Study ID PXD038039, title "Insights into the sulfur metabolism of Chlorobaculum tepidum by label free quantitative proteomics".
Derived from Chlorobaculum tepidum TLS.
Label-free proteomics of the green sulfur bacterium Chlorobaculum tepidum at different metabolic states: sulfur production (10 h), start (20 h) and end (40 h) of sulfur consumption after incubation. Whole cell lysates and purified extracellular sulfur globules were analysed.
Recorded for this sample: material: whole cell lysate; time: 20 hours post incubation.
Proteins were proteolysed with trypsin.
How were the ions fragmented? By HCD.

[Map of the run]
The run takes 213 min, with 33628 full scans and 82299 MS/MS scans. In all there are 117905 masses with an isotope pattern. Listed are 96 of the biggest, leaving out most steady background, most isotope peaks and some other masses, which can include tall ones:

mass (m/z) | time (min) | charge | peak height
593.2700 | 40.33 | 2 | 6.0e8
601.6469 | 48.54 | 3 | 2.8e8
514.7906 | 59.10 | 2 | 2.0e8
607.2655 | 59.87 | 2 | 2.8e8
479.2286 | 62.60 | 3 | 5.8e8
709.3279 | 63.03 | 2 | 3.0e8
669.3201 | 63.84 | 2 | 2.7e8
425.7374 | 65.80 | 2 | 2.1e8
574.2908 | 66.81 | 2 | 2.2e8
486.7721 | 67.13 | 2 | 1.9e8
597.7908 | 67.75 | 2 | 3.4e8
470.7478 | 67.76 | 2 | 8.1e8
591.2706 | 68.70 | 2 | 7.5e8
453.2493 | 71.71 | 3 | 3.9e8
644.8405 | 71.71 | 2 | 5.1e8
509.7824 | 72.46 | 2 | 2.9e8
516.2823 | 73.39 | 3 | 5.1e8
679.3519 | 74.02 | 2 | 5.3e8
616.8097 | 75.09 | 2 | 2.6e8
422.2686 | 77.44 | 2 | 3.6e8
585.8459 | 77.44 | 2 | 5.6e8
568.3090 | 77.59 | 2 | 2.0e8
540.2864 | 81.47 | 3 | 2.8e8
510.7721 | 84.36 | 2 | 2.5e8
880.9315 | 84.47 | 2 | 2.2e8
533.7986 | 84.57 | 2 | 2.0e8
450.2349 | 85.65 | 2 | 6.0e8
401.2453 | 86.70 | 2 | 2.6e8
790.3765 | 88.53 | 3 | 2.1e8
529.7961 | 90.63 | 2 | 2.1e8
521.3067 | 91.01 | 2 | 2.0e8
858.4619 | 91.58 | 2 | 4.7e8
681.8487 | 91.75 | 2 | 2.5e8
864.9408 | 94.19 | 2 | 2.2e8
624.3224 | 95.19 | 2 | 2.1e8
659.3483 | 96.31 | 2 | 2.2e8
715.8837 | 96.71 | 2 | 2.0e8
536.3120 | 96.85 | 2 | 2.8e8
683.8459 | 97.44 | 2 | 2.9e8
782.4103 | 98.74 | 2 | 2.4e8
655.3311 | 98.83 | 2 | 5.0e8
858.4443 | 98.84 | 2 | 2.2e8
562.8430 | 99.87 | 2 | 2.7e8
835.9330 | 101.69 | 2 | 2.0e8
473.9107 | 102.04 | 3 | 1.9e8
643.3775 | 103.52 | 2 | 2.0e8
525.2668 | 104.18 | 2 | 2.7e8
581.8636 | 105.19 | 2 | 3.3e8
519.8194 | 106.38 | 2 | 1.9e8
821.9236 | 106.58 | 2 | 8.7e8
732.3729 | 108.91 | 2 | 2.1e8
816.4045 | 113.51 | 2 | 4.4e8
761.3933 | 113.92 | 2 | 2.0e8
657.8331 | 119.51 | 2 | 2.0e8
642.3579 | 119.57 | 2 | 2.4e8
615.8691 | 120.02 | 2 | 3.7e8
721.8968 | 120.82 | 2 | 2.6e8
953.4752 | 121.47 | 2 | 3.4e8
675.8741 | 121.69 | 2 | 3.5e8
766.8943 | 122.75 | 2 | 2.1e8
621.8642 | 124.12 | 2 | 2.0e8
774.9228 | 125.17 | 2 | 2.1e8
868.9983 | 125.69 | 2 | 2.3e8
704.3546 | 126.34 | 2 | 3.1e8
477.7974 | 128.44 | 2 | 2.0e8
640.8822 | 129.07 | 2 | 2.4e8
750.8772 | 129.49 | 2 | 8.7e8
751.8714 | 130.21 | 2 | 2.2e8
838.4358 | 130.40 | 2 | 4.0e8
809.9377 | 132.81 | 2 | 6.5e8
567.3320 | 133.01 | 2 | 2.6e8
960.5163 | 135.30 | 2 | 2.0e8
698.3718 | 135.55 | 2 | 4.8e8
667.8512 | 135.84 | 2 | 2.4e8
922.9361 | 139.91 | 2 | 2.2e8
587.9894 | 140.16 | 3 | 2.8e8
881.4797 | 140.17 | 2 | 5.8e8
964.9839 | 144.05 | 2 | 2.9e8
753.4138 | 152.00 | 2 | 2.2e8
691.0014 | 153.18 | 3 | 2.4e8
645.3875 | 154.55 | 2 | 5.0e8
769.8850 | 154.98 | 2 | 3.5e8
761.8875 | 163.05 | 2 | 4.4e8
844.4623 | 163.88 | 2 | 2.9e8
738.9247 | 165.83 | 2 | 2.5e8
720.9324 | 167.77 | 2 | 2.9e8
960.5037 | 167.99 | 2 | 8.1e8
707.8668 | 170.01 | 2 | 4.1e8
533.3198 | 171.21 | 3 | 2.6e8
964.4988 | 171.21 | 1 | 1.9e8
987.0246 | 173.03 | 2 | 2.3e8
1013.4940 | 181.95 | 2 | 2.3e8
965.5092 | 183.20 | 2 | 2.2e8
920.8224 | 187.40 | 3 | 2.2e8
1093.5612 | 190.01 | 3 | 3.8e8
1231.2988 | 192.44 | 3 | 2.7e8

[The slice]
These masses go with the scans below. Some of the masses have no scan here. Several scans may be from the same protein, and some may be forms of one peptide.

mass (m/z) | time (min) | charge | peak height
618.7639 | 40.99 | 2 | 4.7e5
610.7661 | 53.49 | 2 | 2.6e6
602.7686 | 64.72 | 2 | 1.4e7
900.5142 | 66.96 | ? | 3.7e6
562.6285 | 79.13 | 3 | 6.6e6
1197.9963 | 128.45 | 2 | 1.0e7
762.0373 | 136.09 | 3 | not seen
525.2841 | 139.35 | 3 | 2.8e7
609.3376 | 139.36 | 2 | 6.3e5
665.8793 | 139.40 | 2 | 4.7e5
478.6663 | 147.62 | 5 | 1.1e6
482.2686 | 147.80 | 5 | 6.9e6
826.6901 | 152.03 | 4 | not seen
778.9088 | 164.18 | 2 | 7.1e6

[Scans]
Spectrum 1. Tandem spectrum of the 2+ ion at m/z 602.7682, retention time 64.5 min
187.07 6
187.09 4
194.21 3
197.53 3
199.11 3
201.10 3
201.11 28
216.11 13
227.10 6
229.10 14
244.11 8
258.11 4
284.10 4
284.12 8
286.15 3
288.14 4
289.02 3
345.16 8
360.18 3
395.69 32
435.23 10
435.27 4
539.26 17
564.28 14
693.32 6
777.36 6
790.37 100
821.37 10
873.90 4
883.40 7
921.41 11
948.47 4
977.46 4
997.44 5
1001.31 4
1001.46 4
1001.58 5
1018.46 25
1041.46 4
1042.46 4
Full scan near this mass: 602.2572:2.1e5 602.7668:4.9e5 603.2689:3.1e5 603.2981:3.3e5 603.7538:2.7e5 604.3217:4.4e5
Shortlist:
1) GEPMPEEPYR, 0.99
Peak assignments:
187.07 6 b2
187.09 4 ?
194.21 3 ?
197.53 3 ?
199.11 3 int. EP-CO
201.10 3 ?
201.11 28 int. PM-CO
216.11 13 ?
227.10 6 int. EP
229.10 14 int. PM
244.11 8 ?
258.11 4 ?
284.10 4 ?
284.12 8 b3
286.15 3 ?
288.14 4 ?
289.02 3 ?
345.16 8 ?
360.18 3 ?
395.69 32 y6 2+
435.23 10 y3
435.27 4 ?
539.26 17 ?
564.28 14 y4
693.32 6 y5
777.36 6 ?
790.37 100 y6
821.37 10 ?
873.90 4 ?
883.40 7 ?
921.41 11 y7
948.47 4 ?
977.46 4 ?
997.44 5 ?
1001.31 4 ?
1001.46 4 ?
1001.58 5 ?
1018.46 25 y8
1041.46 4 ?
1042.46 4 ?

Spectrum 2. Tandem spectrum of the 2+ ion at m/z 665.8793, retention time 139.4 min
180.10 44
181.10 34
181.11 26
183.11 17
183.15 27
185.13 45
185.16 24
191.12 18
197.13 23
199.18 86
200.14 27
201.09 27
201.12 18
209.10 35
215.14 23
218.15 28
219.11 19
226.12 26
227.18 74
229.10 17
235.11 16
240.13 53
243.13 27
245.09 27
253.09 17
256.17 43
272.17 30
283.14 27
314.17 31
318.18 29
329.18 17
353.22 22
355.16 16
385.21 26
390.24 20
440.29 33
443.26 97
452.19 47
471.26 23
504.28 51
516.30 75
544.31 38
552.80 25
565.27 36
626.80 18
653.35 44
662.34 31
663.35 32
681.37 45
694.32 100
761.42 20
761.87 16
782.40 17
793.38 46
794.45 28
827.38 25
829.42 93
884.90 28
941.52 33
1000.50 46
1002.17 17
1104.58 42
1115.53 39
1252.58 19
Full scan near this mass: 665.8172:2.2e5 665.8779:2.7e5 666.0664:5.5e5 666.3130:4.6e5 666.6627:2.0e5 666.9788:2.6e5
Shortlist:
1) LLYFLHTPQAK, 0.99
Peak assignments:
180.10 44 ?
181.10 34 ?
181.11 26 ?
183.11 17 ?
183.15 27 ?
185.13 45 ?
185.16 24 ?
191.12 18 ?
197.13 23 ?
199.18 86 a2
200.14 27 y2-H2O
201.09 27 ?
201.12 18 y2-NH3
209.10 35 ?
215.14 23 ?
218.15 28 y2
219.11 19 ?
226.12 26 ?
227.18 74 b2
229.10 17 ?
235.11 16 ?
240.13 53 ?
243.13 27 ?
245.09 27 ?
253.09 17 ?
256.17 43 ?
272.17 30 ?
283.14 27 ?
314.17 31 ?
318.18 29 ?
329.18 17 y3-NH3
353.22 22 ?
355.16 16 ?
385.21 26 ?
390.24 20 b3
440.29 33 ?
443.26 97 y4
452.19 47 ?
471.26 23 y8 2+
504.28 51 ?
516.30 75 ?
544.31 38 y5
552.80 25 y9 2+
565.27 36 ?
626.80 18 ?
653.35 44 ?
662.34 31 ?
663.35 32 y6-H2O
681.37 45 y6
694.32 100 ?
761.42 20 ?
761.87 16 ?
782.40 17 ?
793.38 46 ?
794.45 28 y7
827.38 25 ?
829.42 93 ?
884.90 28 ?
941.52 33 y8
1000.50 46 ?
1002.17 17 ?
1104.58 42 y9
1115.53 39 ?
1252.58 19 ?

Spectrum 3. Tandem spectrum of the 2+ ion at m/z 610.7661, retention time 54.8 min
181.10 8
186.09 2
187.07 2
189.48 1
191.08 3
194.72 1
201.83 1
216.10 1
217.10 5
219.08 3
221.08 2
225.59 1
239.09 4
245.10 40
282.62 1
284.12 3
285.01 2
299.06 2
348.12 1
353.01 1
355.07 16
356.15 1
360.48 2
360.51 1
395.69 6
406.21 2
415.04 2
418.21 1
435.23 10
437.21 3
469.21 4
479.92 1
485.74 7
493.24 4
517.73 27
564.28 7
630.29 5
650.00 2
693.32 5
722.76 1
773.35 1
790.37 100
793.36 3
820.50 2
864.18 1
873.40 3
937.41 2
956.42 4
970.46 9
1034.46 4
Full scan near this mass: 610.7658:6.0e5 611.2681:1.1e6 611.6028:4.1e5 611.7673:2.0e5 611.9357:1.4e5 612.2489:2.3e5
Relative to scan 1, the neutral mass is about 16.00 Da heavier. The peaks in common include scan 1's b2, b3, y3, y4, y5, y6 and y6 2+. Moved by the same mass: that scan's y7 to 937.41, y8 to 1034.46.
Shortlist:
1) GEPM(ox)PEEPYR, 0.99
Peak assignments:
181.10 8 ?
186.09 2 ?
187.07 2 b2
189.48 1 ?
191.08 3 ?
194.72 1 ?
201.83 1 ?
216.10 1 ?
217.10 5 int. PM(ox)-CO
219.08 3 ?
221.08 2 ?
225.59 1 ?
239.09 4 ?
245.10 40 int. PM(ox)
282.62 1 ?
284.12 3 b3
285.01 2 ?
299.06 2 ?
348.12 1 ?
353.01 1 ?
355.07 16 ?
356.15 1 int. PEE
360.48 2 ?
360.51 1 ?
395.69 6 y6 2+
406.21 2 ?
415.04 2 ?
418.21 1 y3-NH3
435.23 10 y3
437.21 3 y7-CH4SO 2+
469.21 4 y7 2+
479.92 1 ?
485.74 7 y8-CH4SO 2+
493.24 4 ?
517.73 27 y8 2+
564.28 7 y4
630.29 5 ?
650.00 2 ?
693.32 5 y5
722.76 1 ?
773.35 1 y6-NH3
790.37 100 y6
793.36 3 ?
820.50 2 ?
864.18 1 ?
873.40 3 ?
937.41 2 y7
956.42 4 ?
970.46 9 y8-CH4SO
1034.46 4 y8
Apparently also in the isolation window: M(ox)AEGQTEIYYHSGSSR, charge 3, m/z 611.27; its peaks: b2 219.08, b3 348.12, y4 406.21, y5 493.24, y6 630.29, y7 793.36, y8 956.42

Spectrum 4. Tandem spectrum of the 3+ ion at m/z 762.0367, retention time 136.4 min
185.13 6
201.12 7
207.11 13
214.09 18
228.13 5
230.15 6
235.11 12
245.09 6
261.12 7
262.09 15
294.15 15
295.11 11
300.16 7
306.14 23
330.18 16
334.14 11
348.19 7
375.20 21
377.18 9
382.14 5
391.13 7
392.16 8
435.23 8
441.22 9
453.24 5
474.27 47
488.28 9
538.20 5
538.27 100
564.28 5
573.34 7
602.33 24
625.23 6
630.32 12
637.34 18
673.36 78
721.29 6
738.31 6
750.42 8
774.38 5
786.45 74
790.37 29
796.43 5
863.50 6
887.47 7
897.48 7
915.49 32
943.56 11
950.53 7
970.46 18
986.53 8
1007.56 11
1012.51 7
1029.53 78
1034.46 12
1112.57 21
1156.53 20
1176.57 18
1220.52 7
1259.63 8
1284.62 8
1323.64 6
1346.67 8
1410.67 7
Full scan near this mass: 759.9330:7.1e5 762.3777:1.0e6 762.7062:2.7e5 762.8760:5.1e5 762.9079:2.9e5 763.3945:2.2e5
Compared with scan 3, this peptide measures about 1063.57 Da heavier. Shared peaks include that scan's y3, y4, y6 and y8.
Shortlist:
1) AAYAIDAFLKGEPM(ox)PEEPYR, 0.90
Peak assignments:
185.13 6 ?
201.12 7 ?
207.11 13 ?
214.09 18 ?
228.13 5 ?
230.15 6 ?
235.11 12 ?
245.09 6 ?
261.12 7 ?
262.09 15 ?
294.15 15 ?
295.11 11 ?
300.16 7 ?
306.14 23 b3
330.18 16 ?
334.14 11 ?
348.19 7 ?
375.20 21 ?
377.18 9 b4
382.14 5 ?
391.13 7 ?
392.16 8 ?
435.23 8 y3
441.22 9 ?
453.24 5 ?
474.27 47 ?
488.28 9 ?
538.20 5 ?
538.27 100 ?
564.28 5 y4
573.34 7 ?
602.33 24 ?
625.23 6 ?
630.32 12 ?
637.34 18 ?
673.36 78 ?
721.29 6 ?
738.31 6 ?
750.42 8 ?
774.38 5 ?
786.45 74 ?
790.37 29 y6
796.43 5 ?
863.50 6 ?
887.47 7 ?
897.48 7 ?
915.49 32 ?
943.56 11 ?
950.53 7 ?
970.46 18 y8-CH4SO
986.53 8 ?
1007.56 11 ?
1012.51 7 ?
1029.53 78 ?
1034.46 12 y8
1112.57 21 ?
1156.53 20 y10-CH4SO
1176.57 18 ?
1220.52 7 y10
1259.63 8 ?
1284.62 8 y11-CH4SO
1323.64 6 ?
1346.67 8 ?
1410.67 7 ?
Apparently also in the isolation window: ISFM(ox)NEIANIAER, charge 2, m/z 762.38; its peaks: b2 201.12, b3 348.19, y3 375.20, y4 488.28, y5 602.33, y6 673.36, b6 738.31, y7 786.45, y8 915.49, y9 1029.53, y10 1176.57, y11 1323.64, y12 1410.67

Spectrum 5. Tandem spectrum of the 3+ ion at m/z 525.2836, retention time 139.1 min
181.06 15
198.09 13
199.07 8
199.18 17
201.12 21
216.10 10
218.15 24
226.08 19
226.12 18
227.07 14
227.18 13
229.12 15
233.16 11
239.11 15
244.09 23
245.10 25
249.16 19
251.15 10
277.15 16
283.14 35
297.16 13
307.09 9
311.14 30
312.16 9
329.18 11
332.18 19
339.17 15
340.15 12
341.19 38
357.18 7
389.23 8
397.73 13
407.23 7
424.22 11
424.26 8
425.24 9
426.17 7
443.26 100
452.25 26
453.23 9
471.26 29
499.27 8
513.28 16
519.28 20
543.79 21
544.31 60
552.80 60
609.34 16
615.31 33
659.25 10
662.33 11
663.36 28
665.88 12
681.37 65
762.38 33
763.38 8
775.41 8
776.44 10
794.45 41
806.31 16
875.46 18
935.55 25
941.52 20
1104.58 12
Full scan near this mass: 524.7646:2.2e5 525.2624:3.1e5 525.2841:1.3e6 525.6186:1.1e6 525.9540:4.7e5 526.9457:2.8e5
Against scan 2, this peptide measures about 243.08 Da heavier. Shared peaks include scan 2's y4, y5, y6, y7, y8, y8 2+, y9 and y9 2+.
Shortlist:
1) QDLLYFLHTPQAK, 0.99
Peak assignments:
181.06 15 ?
198.09 13 ?
199.07 8 ?
199.18 17 int. LL-CO
201.12 21 y2-NH3
216.10 10 a2
218.15 24 y2
226.08 19 b2-H2O
226.12 18 int. PQ
227.07 14 b2-NH3
227.18 13 int. LL
229.12 15 int. DL
233.16 11 ?
239.11 15 int. HT
244.09 23 b2
245.10 25 ?
249.16 19 int. LY-CO
251.15 10 int. LH
277.15 16 int. LY
283.14 35 int. YF-CO
297.16 13 int. PQA
307.09 9 ?
311.14 30 int. YF
312.16 9 ?
329.18 11 a3
332.18 19 y6-H2O 2+
339.17 15 b3-H2O
340.15 12 b3-NH3
341.19 38 y6 2+
357.18 7 b3
389.23 8 ?
397.73 13 y7 2+
407.23 7 ?
424.22 11 int. LYF
424.26 8 ?
425.24 9 ?
426.17 7 ?
443.26 100 y4
452.25 26 b4-H2O
453.23 9 b4-NH3
471.26 29 y8 2+
499.27 8 int. FLHT
513.28 16 ?
519.28 20 parent-H2O 3+
543.79 21 y9-H2O 2+
544.31 60 y5
552.80 60 y9 2+
609.34 16 y10 2+
615.31 33 b5-H2O
659.25 10 ?
662.33 11 ?
663.36 28 y6-H2O
665.88 12 y11 2+
681.37 65 y6
762.38 33 b6-H2O
763.38 8 ?
775.41 8 ?
776.44 10 y7-H2O
794.45 41 y7
806.31 16 ?
875.46 18 b7-H2O
935.55 25 ?
941.52 20 y8
1104.58 12 y9

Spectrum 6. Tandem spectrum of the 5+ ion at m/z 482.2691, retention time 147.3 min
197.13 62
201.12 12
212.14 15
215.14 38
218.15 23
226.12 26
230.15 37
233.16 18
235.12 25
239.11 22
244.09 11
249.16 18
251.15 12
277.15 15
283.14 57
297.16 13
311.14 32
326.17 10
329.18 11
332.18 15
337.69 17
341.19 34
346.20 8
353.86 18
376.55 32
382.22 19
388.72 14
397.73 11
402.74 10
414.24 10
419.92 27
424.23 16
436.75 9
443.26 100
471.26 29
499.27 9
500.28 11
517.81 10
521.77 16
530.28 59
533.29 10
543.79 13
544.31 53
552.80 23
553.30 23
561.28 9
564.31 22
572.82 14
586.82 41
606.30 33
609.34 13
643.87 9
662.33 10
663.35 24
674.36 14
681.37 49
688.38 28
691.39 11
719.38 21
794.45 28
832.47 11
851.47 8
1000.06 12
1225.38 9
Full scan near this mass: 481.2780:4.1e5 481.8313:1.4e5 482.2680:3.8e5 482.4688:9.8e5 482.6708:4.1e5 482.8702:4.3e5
Relative to scan 5, this peptide measures about 833.48 Da heavier. Shared peaks include scan 5's y5, y6, y6 2+, y7, y7 2+, y8 2+, y9 2+ and y10 2+.
Shortlist:
1) EITKPHKQDLLYFLHTPQAK, 0.90
Peak assignments:
197.13 62 ?
201.12 12 y2-NH3
212.14 15 int. TK-H2O
215.14 38 a2
218.15 23 y2
226.12 26 int. PQ
230.15 37 int. TK
233.16 18 ?
235.12 25 int. PH
239.11 22 int. HT
244.09 11 int. QD
249.16 18 int. LY-CO
251.15 12 int. LH
277.15 15 int. LY
283.14 57 int. YF-CO
297.16 13 int. PQA
311.14 32 int. YF
326.17 10 b3-H2O
329.18 11 y3-NH3
332.18 15 y6-H2O 2+
337.69 17 ?
341.19 34 y6 2+
346.20 8 ?
353.86 18 ?
376.55 32 ?
382.22 19 ?
388.72 14 y7-H2O 2+
397.73 11 y7 2+
402.74 10 ?
414.24 10 ?
419.92 27 ?
424.23 16 int. LYF
436.75 9 ?
443.26 100 y4
471.26 29 y8 2+
499.27 9 int. FLHT
500.28 11 ?
517.81 10 ?
521.77 16 ?
530.28 59 b9-H2O 2+
533.29 10 ?
543.79 13 y9-H2O 2+
544.31 53 y5
552.80 23 y9 2+
553.30 23 y9 2+ isotope
561.28 9 int. YFLH
564.31 22 ?
572.82 14 ?
586.82 41 b10-H2O 2+
606.30 33 int. PHKQD
609.34 13 y10 2+
643.87 9 ?
662.33 10 ?
663.35 24 y6-H2O
674.36 14 ?
681.37 49 y6
688.38 28 b6-H2O
691.39 11 ?
719.38 21 int. PHKQDL
794.45 28 y7
832.47 11 ?
851.47 8 y14 2+
1000.06 12 ?
1225.38 9 ?

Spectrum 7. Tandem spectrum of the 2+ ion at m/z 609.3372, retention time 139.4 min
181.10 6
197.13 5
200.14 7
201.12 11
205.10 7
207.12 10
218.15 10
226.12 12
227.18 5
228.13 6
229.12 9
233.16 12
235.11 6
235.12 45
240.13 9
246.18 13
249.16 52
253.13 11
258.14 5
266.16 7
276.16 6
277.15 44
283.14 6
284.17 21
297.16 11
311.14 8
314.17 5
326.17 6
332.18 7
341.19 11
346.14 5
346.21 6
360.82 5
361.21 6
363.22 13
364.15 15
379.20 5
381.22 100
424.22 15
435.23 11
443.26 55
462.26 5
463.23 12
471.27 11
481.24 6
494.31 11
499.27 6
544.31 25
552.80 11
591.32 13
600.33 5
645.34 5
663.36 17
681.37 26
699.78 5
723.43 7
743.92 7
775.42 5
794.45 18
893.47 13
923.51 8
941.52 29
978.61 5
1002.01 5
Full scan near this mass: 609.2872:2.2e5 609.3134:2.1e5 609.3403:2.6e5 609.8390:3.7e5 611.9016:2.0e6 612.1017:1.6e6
Relative to scan 2, this peptide measures about 113.08 Da lighter. Shared peaks include that scan's y2, y4, y5, y6, y7, y8, y8 2+ and y9 2+. Moved by the same mass: that scan's b3 to 277.15 (b2 here).
Shortlist:
1) LYFLHTPQAK, 0.99
Peak assignments:
181.10 6 ?
197.13 5 ?
200.14 7 y2-H2O
201.12 11 y2-NH3
205.10 7 ?
207.12 10 ?
218.15 10 y2
226.12 12 int. PQ
227.18 5 ?
228.13 6 ?
229.12 9 ?
233.16 12 ?
235.11 6 ?
235.12 45 ?
240.13 9 ?
246.18 13 ?
249.16 52 a2
253.13 11 ?
258.14 5 ?
266.16 7 ?
276.16 6 ?
277.15 44 b2
283.14 6 int. YF-CO
284.17 21 ?
297.16 11 int. PQA
311.14 8 int. YF
314.17 5 ?
326.17 6 ?
332.18 7 y6-H2O 2+
341.19 11 y6 2+
346.14 5 ?
346.21 6 y3
360.82 5 ?
361.21 6 ?
363.22 13 ?
364.15 15 ?
379.20 5 ?
381.22 100 ?
424.22 15 b3
435.23 11 ?
443.26 55 y4
462.26 5 y8-H2O 2+
463.23 12 ?
471.27 11 y8 2+
481.24 6 ?
494.31 11 ?
499.27 6 int. FLHT
544.31 25 y5
552.80 11 y9 2+
591.32 13 ?
600.33 5 parent-H2O 2+
645.34 5 ?
663.36 17 y6-H2O
681.37 26 y6
699.78 5 ?
723.43 7 ?
743.92 7 ?
775.42 5 b6
794.45 18 y7
893.47 13 ?
923.51 8 y8-H2O
941.52 29 y8
978.61 5 ?
1002.01 5 ?

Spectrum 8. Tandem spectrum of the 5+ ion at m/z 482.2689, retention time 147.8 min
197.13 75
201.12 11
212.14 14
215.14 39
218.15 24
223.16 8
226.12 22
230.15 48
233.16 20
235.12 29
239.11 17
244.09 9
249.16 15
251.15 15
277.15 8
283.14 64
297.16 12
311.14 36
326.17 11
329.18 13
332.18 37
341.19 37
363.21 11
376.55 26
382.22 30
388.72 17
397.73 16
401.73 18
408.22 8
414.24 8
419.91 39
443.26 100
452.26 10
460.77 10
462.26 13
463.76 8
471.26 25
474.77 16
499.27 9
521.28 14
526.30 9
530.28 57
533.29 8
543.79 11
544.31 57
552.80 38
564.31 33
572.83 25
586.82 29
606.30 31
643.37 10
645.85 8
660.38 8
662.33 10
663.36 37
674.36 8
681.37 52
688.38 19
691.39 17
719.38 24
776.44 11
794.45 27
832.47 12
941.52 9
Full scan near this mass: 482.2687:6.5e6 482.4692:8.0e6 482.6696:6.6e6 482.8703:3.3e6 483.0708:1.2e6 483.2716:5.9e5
The same precursor as scan 6. The peaks in common include that scan's y4, y5, y6, y6 2+, y7, y7 2+, y8 2+ and y9 2+.
Shortlist:
1) EITKPHKQDLLYFLHTPQAK, 0.90
Peak assignments:
197.13 75 ?
201.12 11 y2-NH3
212.14 14 int. TK-H2O
215.14 39 a2
218.15 24 y2
223.16 8 int. LH-CO
226.12 22 int. PQ
230.15 48 int. TK
233.16 20 ?
235.12 29 int. PH
239.11 17 int. HT
244.09 9 int. QD
249.16 15 int. LY-CO
251.15 15 int. LH
277.15 8 int. LY
283.14 64 int. YF-CO
297.16 12 int. PQA
311.14 36 int. YF
326.17 11 b3-H2O
329.18 13 y3-NH3
332.18 37 y6-H2O 2+
341.19 37 y6 2+
363.21 11 int. KPH
376.55 26 ?
382.22 30 ?
388.72 17 y7-H2O 2+
397.73 16 y7 2+
401.73 18 ?
408.22 8 ?
414.24 8 ?
419.91 39 ?
443.26 100 y4
452.26 10 ?
460.77 10 ?
462.26 13 y8-H2O 2+
463.76 8 ?
471.26 25 y8 2+
474.77 16 ?
499.27 9 int. FLHT
521.28 14 ?
526.30 9 y5-H2O
530.28 57 b9-H2O 2+
533.29 8 ?
543.79 11 y9-H2O 2+
544.31 57 y5
552.80 38 y9 2+
564.31 33 ?
572.83 25 ?
586.82 29 b10-H2O 2+
606.30 31 int. PHKQD
643.37 10 b11-H2O 2+
645.85 8 ?
660.38 8 ?
662.33 10 ?
663.36 37 y6-H2O
674.36 8 ?
681.37 52 y6
688.38 19 b6-H2O
691.39 17 ?
719.38 24 int. PHKQDL
776.44 11 y7-H2O
794.45 27 y7
832.47 12 ?
941.52 9 y8

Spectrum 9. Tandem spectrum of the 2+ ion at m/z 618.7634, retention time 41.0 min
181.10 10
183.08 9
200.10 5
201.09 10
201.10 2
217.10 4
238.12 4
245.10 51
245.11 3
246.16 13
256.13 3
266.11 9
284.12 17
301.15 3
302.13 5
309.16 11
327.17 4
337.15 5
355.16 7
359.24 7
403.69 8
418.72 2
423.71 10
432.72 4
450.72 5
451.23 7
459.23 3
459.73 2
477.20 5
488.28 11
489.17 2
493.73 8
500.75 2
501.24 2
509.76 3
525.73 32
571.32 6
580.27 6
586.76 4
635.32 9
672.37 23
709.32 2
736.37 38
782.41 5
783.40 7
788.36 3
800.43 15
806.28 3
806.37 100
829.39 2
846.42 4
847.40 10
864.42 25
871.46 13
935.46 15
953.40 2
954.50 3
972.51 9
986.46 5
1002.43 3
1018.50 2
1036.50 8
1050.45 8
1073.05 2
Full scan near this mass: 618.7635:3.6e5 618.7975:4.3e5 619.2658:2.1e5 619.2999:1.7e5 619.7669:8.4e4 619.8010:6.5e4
Relative to scan 3, this peptide measures about 15.99 Da heavier. Recurring here: that scan's b3. Moved by the same mass, divided by the ion's charge: that scan's y3 to 451.23, y4 to 580.27, y5 to 709.32, y6 to 806.37, y6 2+ to 403.69.
Shortlist:
1) GEPM(ox)PEEP(ox)YR, 0.65
Peak assignments:
181.10 10 ?
183.08 9 ?
200.10 5 ?
201.09 10 ?
201.10 2 ?
217.10 4 ?
238.12 4 ?
245.10 51 ?
245.11 3 ?
246.16 13 ?
256.13 3 a3
266.11 9 b3-H2O
284.12 17 b3
301.15 3 ?
302.13 5 ?
309.16 11 ?
327.17 4 ?
337.15 5 ?
355.16 7 y5 2+
359.24 7 ?
403.69 8 y6 2+
418.72 2 ?
423.71 10 ?
432.72 4 ?
450.72 5 ?
451.23 7 y3
459.23 3 ?
459.73 2 ?
477.20 5 y7 2+
488.28 11 ?
489.17 2 ?
493.73 8 y8-CH4SO 2+
500.75 2 ?
501.24 2 ?
509.76 3 ?
525.73 32 y8 2+
571.32 6 ?
580.27 6 y4
586.76 4 parent-CH4SO 2+
635.32 9 ?
672.37 23 ?
709.32 2 y5
736.37 38 ?
782.41 5 ?
783.40 7 ?
788.36 3 y6-H2O
800.43 15 ?
806.28 3 ?
806.37 100 y6
829.39 2 ?
846.42 4 ?
847.40 10 ?
864.42 25 ?
871.46 13 ?
935.46 15 ?
953.40 2 y7
954.50 3 ?
972.51 9 ?
986.46 5 y8-CH4SO
1002.43 3 ?
1018.50 2 ?
1036.50 8 ?
1050.45 8 y8
1073.05 2 ?

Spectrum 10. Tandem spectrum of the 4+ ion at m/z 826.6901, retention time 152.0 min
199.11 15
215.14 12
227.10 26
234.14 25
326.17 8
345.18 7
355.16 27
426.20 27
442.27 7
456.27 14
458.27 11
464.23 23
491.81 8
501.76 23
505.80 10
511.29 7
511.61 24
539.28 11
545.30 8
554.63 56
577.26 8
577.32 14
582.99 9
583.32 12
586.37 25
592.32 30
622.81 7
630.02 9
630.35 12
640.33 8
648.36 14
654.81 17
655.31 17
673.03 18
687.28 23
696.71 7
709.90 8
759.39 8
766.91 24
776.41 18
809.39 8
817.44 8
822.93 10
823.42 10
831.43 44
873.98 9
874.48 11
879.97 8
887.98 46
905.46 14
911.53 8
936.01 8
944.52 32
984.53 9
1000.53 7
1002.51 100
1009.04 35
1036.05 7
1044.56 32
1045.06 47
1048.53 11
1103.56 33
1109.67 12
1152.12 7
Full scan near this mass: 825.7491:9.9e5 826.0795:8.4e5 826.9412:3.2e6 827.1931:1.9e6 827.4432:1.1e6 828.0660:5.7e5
Shortlist:
1) RTSIKPEVVVGNHDELLEALTPEQAITESK, 0.99
Peak assignments:
199.11 15 int. TP
215.14 12 int. LT
227.10 26 int. PE
234.14 25 y2
326.17 8 int. PEV
345.18 7 y3-H2O
355.16 27 int. PEQ
426.20 27 int. PEQA
442.27 7 ?
456.27 14 b8 2+
458.27 11 b4
464.23 23 y4
491.81 8 ?
501.76 23 y9 2+
505.80 10 b9 2+
511.29 7 ?
511.61 24 b14 3+
539.28 11 int. PEQAI
545.30 8 ?
554.63 56 b15 3+
577.26 8 ?
577.32 14 y5
582.99 9 ?
583.32 12 ?
586.37 25 b5
592.32 30 b16 3+
622.81 7 ?
630.02 9 b17 3+
630.35 12 y6-H2O
640.33 8 int. PEQAIT
648.36 14 y6
654.81 17 ?
655.31 17 ?
673.03 18 b18 3+
687.28 23 ?
696.71 7 b19 3+
709.90 8 ?
759.39 8 y7-NH3
766.91 24 b14 2+
776.41 18 y7
809.39 8 ?
817.44 8 ?
822.93 10 ?
823.42 10 ?
831.43 44 b15 2+
873.98 9 ?
874.48 11 ?
879.97 8 ?
887.98 46 b16 2+
905.46 14 y8
911.53 8 b8
936.01 8 b17-NH3 2+
944.52 32 b17 2+
984.53 9 ?
1000.53 7 b18-NH3 2+
1002.51 100 y9
1009.04 35 b18 2+
1036.05 7 b19-NH3 2+
1044.56 32 b19 2+
1045.06 47 b19 2+ isotope
1048.53 11 ?
1103.56 33 y10
1109.67 12 b10
1152.12 7 ?

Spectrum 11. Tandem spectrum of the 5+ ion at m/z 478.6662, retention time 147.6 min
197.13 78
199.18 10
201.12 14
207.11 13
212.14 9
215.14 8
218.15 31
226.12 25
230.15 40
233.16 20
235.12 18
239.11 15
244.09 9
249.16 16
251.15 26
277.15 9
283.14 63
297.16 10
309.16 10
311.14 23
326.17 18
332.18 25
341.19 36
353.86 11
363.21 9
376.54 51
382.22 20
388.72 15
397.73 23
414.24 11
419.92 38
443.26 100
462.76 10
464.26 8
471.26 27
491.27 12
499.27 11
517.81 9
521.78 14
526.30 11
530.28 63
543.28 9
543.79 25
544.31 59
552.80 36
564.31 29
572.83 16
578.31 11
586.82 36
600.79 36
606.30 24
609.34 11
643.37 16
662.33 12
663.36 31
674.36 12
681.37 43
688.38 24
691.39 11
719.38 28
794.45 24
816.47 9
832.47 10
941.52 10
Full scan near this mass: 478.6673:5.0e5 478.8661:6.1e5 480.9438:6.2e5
Against scan 8, the neutral mass is about 18.01 Da lighter. Shared peaks include scan 8's y5, y6, y6 2+, y7, y7 2+, y8, y8 2+ and y9 2+.
Shortlist:
1) (pyro)-EITKPHKQDLLYFLHTPQAK, 0.75
Peak assignments:
197.13 78 a2
199.18 10 ?
201.12 14 y2-NH3
207.11 13 b2-H2O
212.14 9 int. TK-H2O
215.14 8 int. IT
218.15 31 y2
226.12 25 int. PQ
230.15 40 int. TK
233.16 20 ?
235.12 18 int. PH
239.11 15 int. HT
244.09 9 int. QD
249.16 16 int. LY-CO
251.15 26 int. LH
277.15 9 int. LY
283.14 63 int. YF-CO
297.16 10 int. PQA
309.16 10 ?
311.14 23 int. YF
326.17 18 b3
332.18 25 y6-H2O 2+
341.19 36 y6 2+
353.86 11 b9 3+
363.21 9 int. KPH
376.54 51 ?
382.22 20 ?
388.72 15 y7-H2O 2+
397.73 23 y7 2+
414.24 11 ?
419.92 38 ?
443.26 100 y4
462.76 10 ?
464.26 8 b8-NH3 2+
471.26 27 y8 2+
491.27 12 int. PHKQ
499.27 11 int. FLHT
517.81 9 ?
521.78 14 ?
526.30 11 y5-H2O
530.28 63 b9 2+
543.28 9 ?
543.79 25 y9-H2O 2+
544.31 59 y5
552.80 36 y9 2+
564.31 29 ?
572.83 16 ?
578.31 11 b10-NH3 2+
586.82 36 b10 2+
600.79 36 ?
606.30 24 int. PHKQD
609.34 11 y10 2+
643.37 16 b11 2+
662.33 12 ?
663.36 31 y6-H2O
674.36 12 ?
681.37 43 y6
688.38 24 b6
691.39 11 ?
719.38 28 int. PHKQDL
794.45 24 y7
816.47 9 b7
832.47 10 ?
941.52 10 y8

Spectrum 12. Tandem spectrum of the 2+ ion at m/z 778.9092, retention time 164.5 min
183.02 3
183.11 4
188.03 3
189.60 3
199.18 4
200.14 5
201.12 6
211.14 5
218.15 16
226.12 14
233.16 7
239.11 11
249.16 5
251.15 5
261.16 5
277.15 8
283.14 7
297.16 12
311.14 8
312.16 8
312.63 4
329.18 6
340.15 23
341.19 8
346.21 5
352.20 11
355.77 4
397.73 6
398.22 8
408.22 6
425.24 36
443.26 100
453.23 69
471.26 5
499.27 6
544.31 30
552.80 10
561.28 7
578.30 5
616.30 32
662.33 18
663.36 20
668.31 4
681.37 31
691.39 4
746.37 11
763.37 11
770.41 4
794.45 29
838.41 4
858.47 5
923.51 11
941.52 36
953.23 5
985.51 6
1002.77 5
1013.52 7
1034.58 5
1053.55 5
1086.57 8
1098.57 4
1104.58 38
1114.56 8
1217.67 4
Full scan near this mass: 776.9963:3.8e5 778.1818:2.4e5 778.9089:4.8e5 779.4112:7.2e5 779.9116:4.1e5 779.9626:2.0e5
Against scan 5, this peptide measures about 17.03 Da lighter. The peaks in common include scan 5's y6, y6 2+, y7, y7 2+, y8, y8 2+, y9 and y9 2+. Moved by the same mass: scan 5's b3 to 340.15.
Shortlist:
1) (pyro)-QDLLYFLHTPQAK, 0.99
Peak assignments:
183.02 3 ?
183.11 4 ?
188.03 3 ?
189.60 3 ?
199.18 4 ?
200.14 5 y2-H2O
201.12 6 y2-NH3
211.14 5 ?
218.15 16 y2
226.12 14 int. PQ
233.16 7 int. FL-CO
239.11 11 int. HT
249.16 5 int. LY-CO
251.15 5 int. LH
261.16 5 int. FL
277.15 8 int. LY
283.14 7 int. YF-CO
297.16 12 int. PQA
311.14 8 int. YF
312.16 8 a3
312.63 4 ?
329.18 6 y3-NH3
340.15 23 b3
341.19 8 y6 2+
346.21 5 y3
352.20 11 int. LHT
355.77 4 ?
397.73 6 y7 2+
398.22 8 int. FLH
408.22 6 ?
425.24 36 a4
443.26 100 y4
453.23 69 b4
471.26 5 y8 2+
499.27 6 int. FLHT
544.31 30 y5
552.80 10 y9 2+
561.28 7 int. YFLH
578.30 5 ?
616.30 32 b5
662.33 18 ?
663.36 20 y6-H2O
668.31 4 ?
681.37 31 y6
691.39 4 ?
746.37 11 ?
763.37 11 b6
770.41 4 ?
794.45 29 y7
838.41 4 ?
858.47 5 ?
923.51 11 y8-H2O
941.52 36 y8
953.23 5 ?
985.51 6 a8
1002.77 5 ?
1013.52 7 b8
1034.58 5 ?
1053.55 5 ?
1086.57 8 y9-H2O
1098.57 4 ?
1104.58 38 y9
1114.56 8 b9
1217.67 4 y10

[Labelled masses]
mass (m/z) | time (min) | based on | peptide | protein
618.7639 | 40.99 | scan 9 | GEPM(ox)PEEP(ox)YR (uncertain) | Iron-sulfur cluster-binding protein, gltD family (Q8KAB6), if the peptide is right
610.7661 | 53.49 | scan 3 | GEPM(ox)PEEPYR | Iron-sulfur cluster-binding protein, gltD family (Q8KAB6)
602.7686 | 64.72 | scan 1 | GEPMPEEPYR | Iron-sulfur cluster-binding protein, gltD family (Q8KAB6)
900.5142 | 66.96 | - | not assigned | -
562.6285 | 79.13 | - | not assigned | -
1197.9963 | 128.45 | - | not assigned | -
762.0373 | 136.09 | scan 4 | AAYAIDAFLKGEPM(ox)PEEPYR | Iron-sulfur cluster-binding protein, gltD family (Q8KAB6)
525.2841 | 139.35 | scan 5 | QDLLYFLHTPQAK | Iron-sulfur cluster-binding protein, gltD family (Q8KAB6)
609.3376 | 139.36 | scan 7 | LYFLHTPQAK | Iron-sulfur cluster-binding protein, gltD family (Q8KAB6)
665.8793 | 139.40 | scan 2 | LLYFLHTPQAK | Iron-sulfur cluster-binding protein, gltD family (Q8KAB6)
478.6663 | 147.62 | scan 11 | (pyro)-EITKPHKQDLLYFLHTPQAK (uncertain) | Iron-sulfur cluster-binding protein, gltD family (Q8KAB6), if the peptide is right
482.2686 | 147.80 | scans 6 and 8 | EITKPHKQDLLYFLHTPQAK | Iron-sulfur cluster-binding protein, gltD family (Q8KAB6)
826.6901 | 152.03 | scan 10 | RTSIKPEVVVGNHDELLEALTPEQAITESK | Iron-sulfur cluster-binding protein, gltD family (Q8KAB6)
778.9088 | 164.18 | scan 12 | (pyro)-QDLLYFLHTPQAK | Iron-sulfur cluster-binding protein, gltD family (Q8KAB6)

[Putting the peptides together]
- Scans 1, 2, 3, 4, 5, 6, 7, 8, 10 and 12: 7 peptides of Iron-sulfur cluster-binding protein, gltD family (CT2247, Q8KAB6). These scans cover residues 443-512 of its 577 residues. Scans 9 and 11 may belong here too.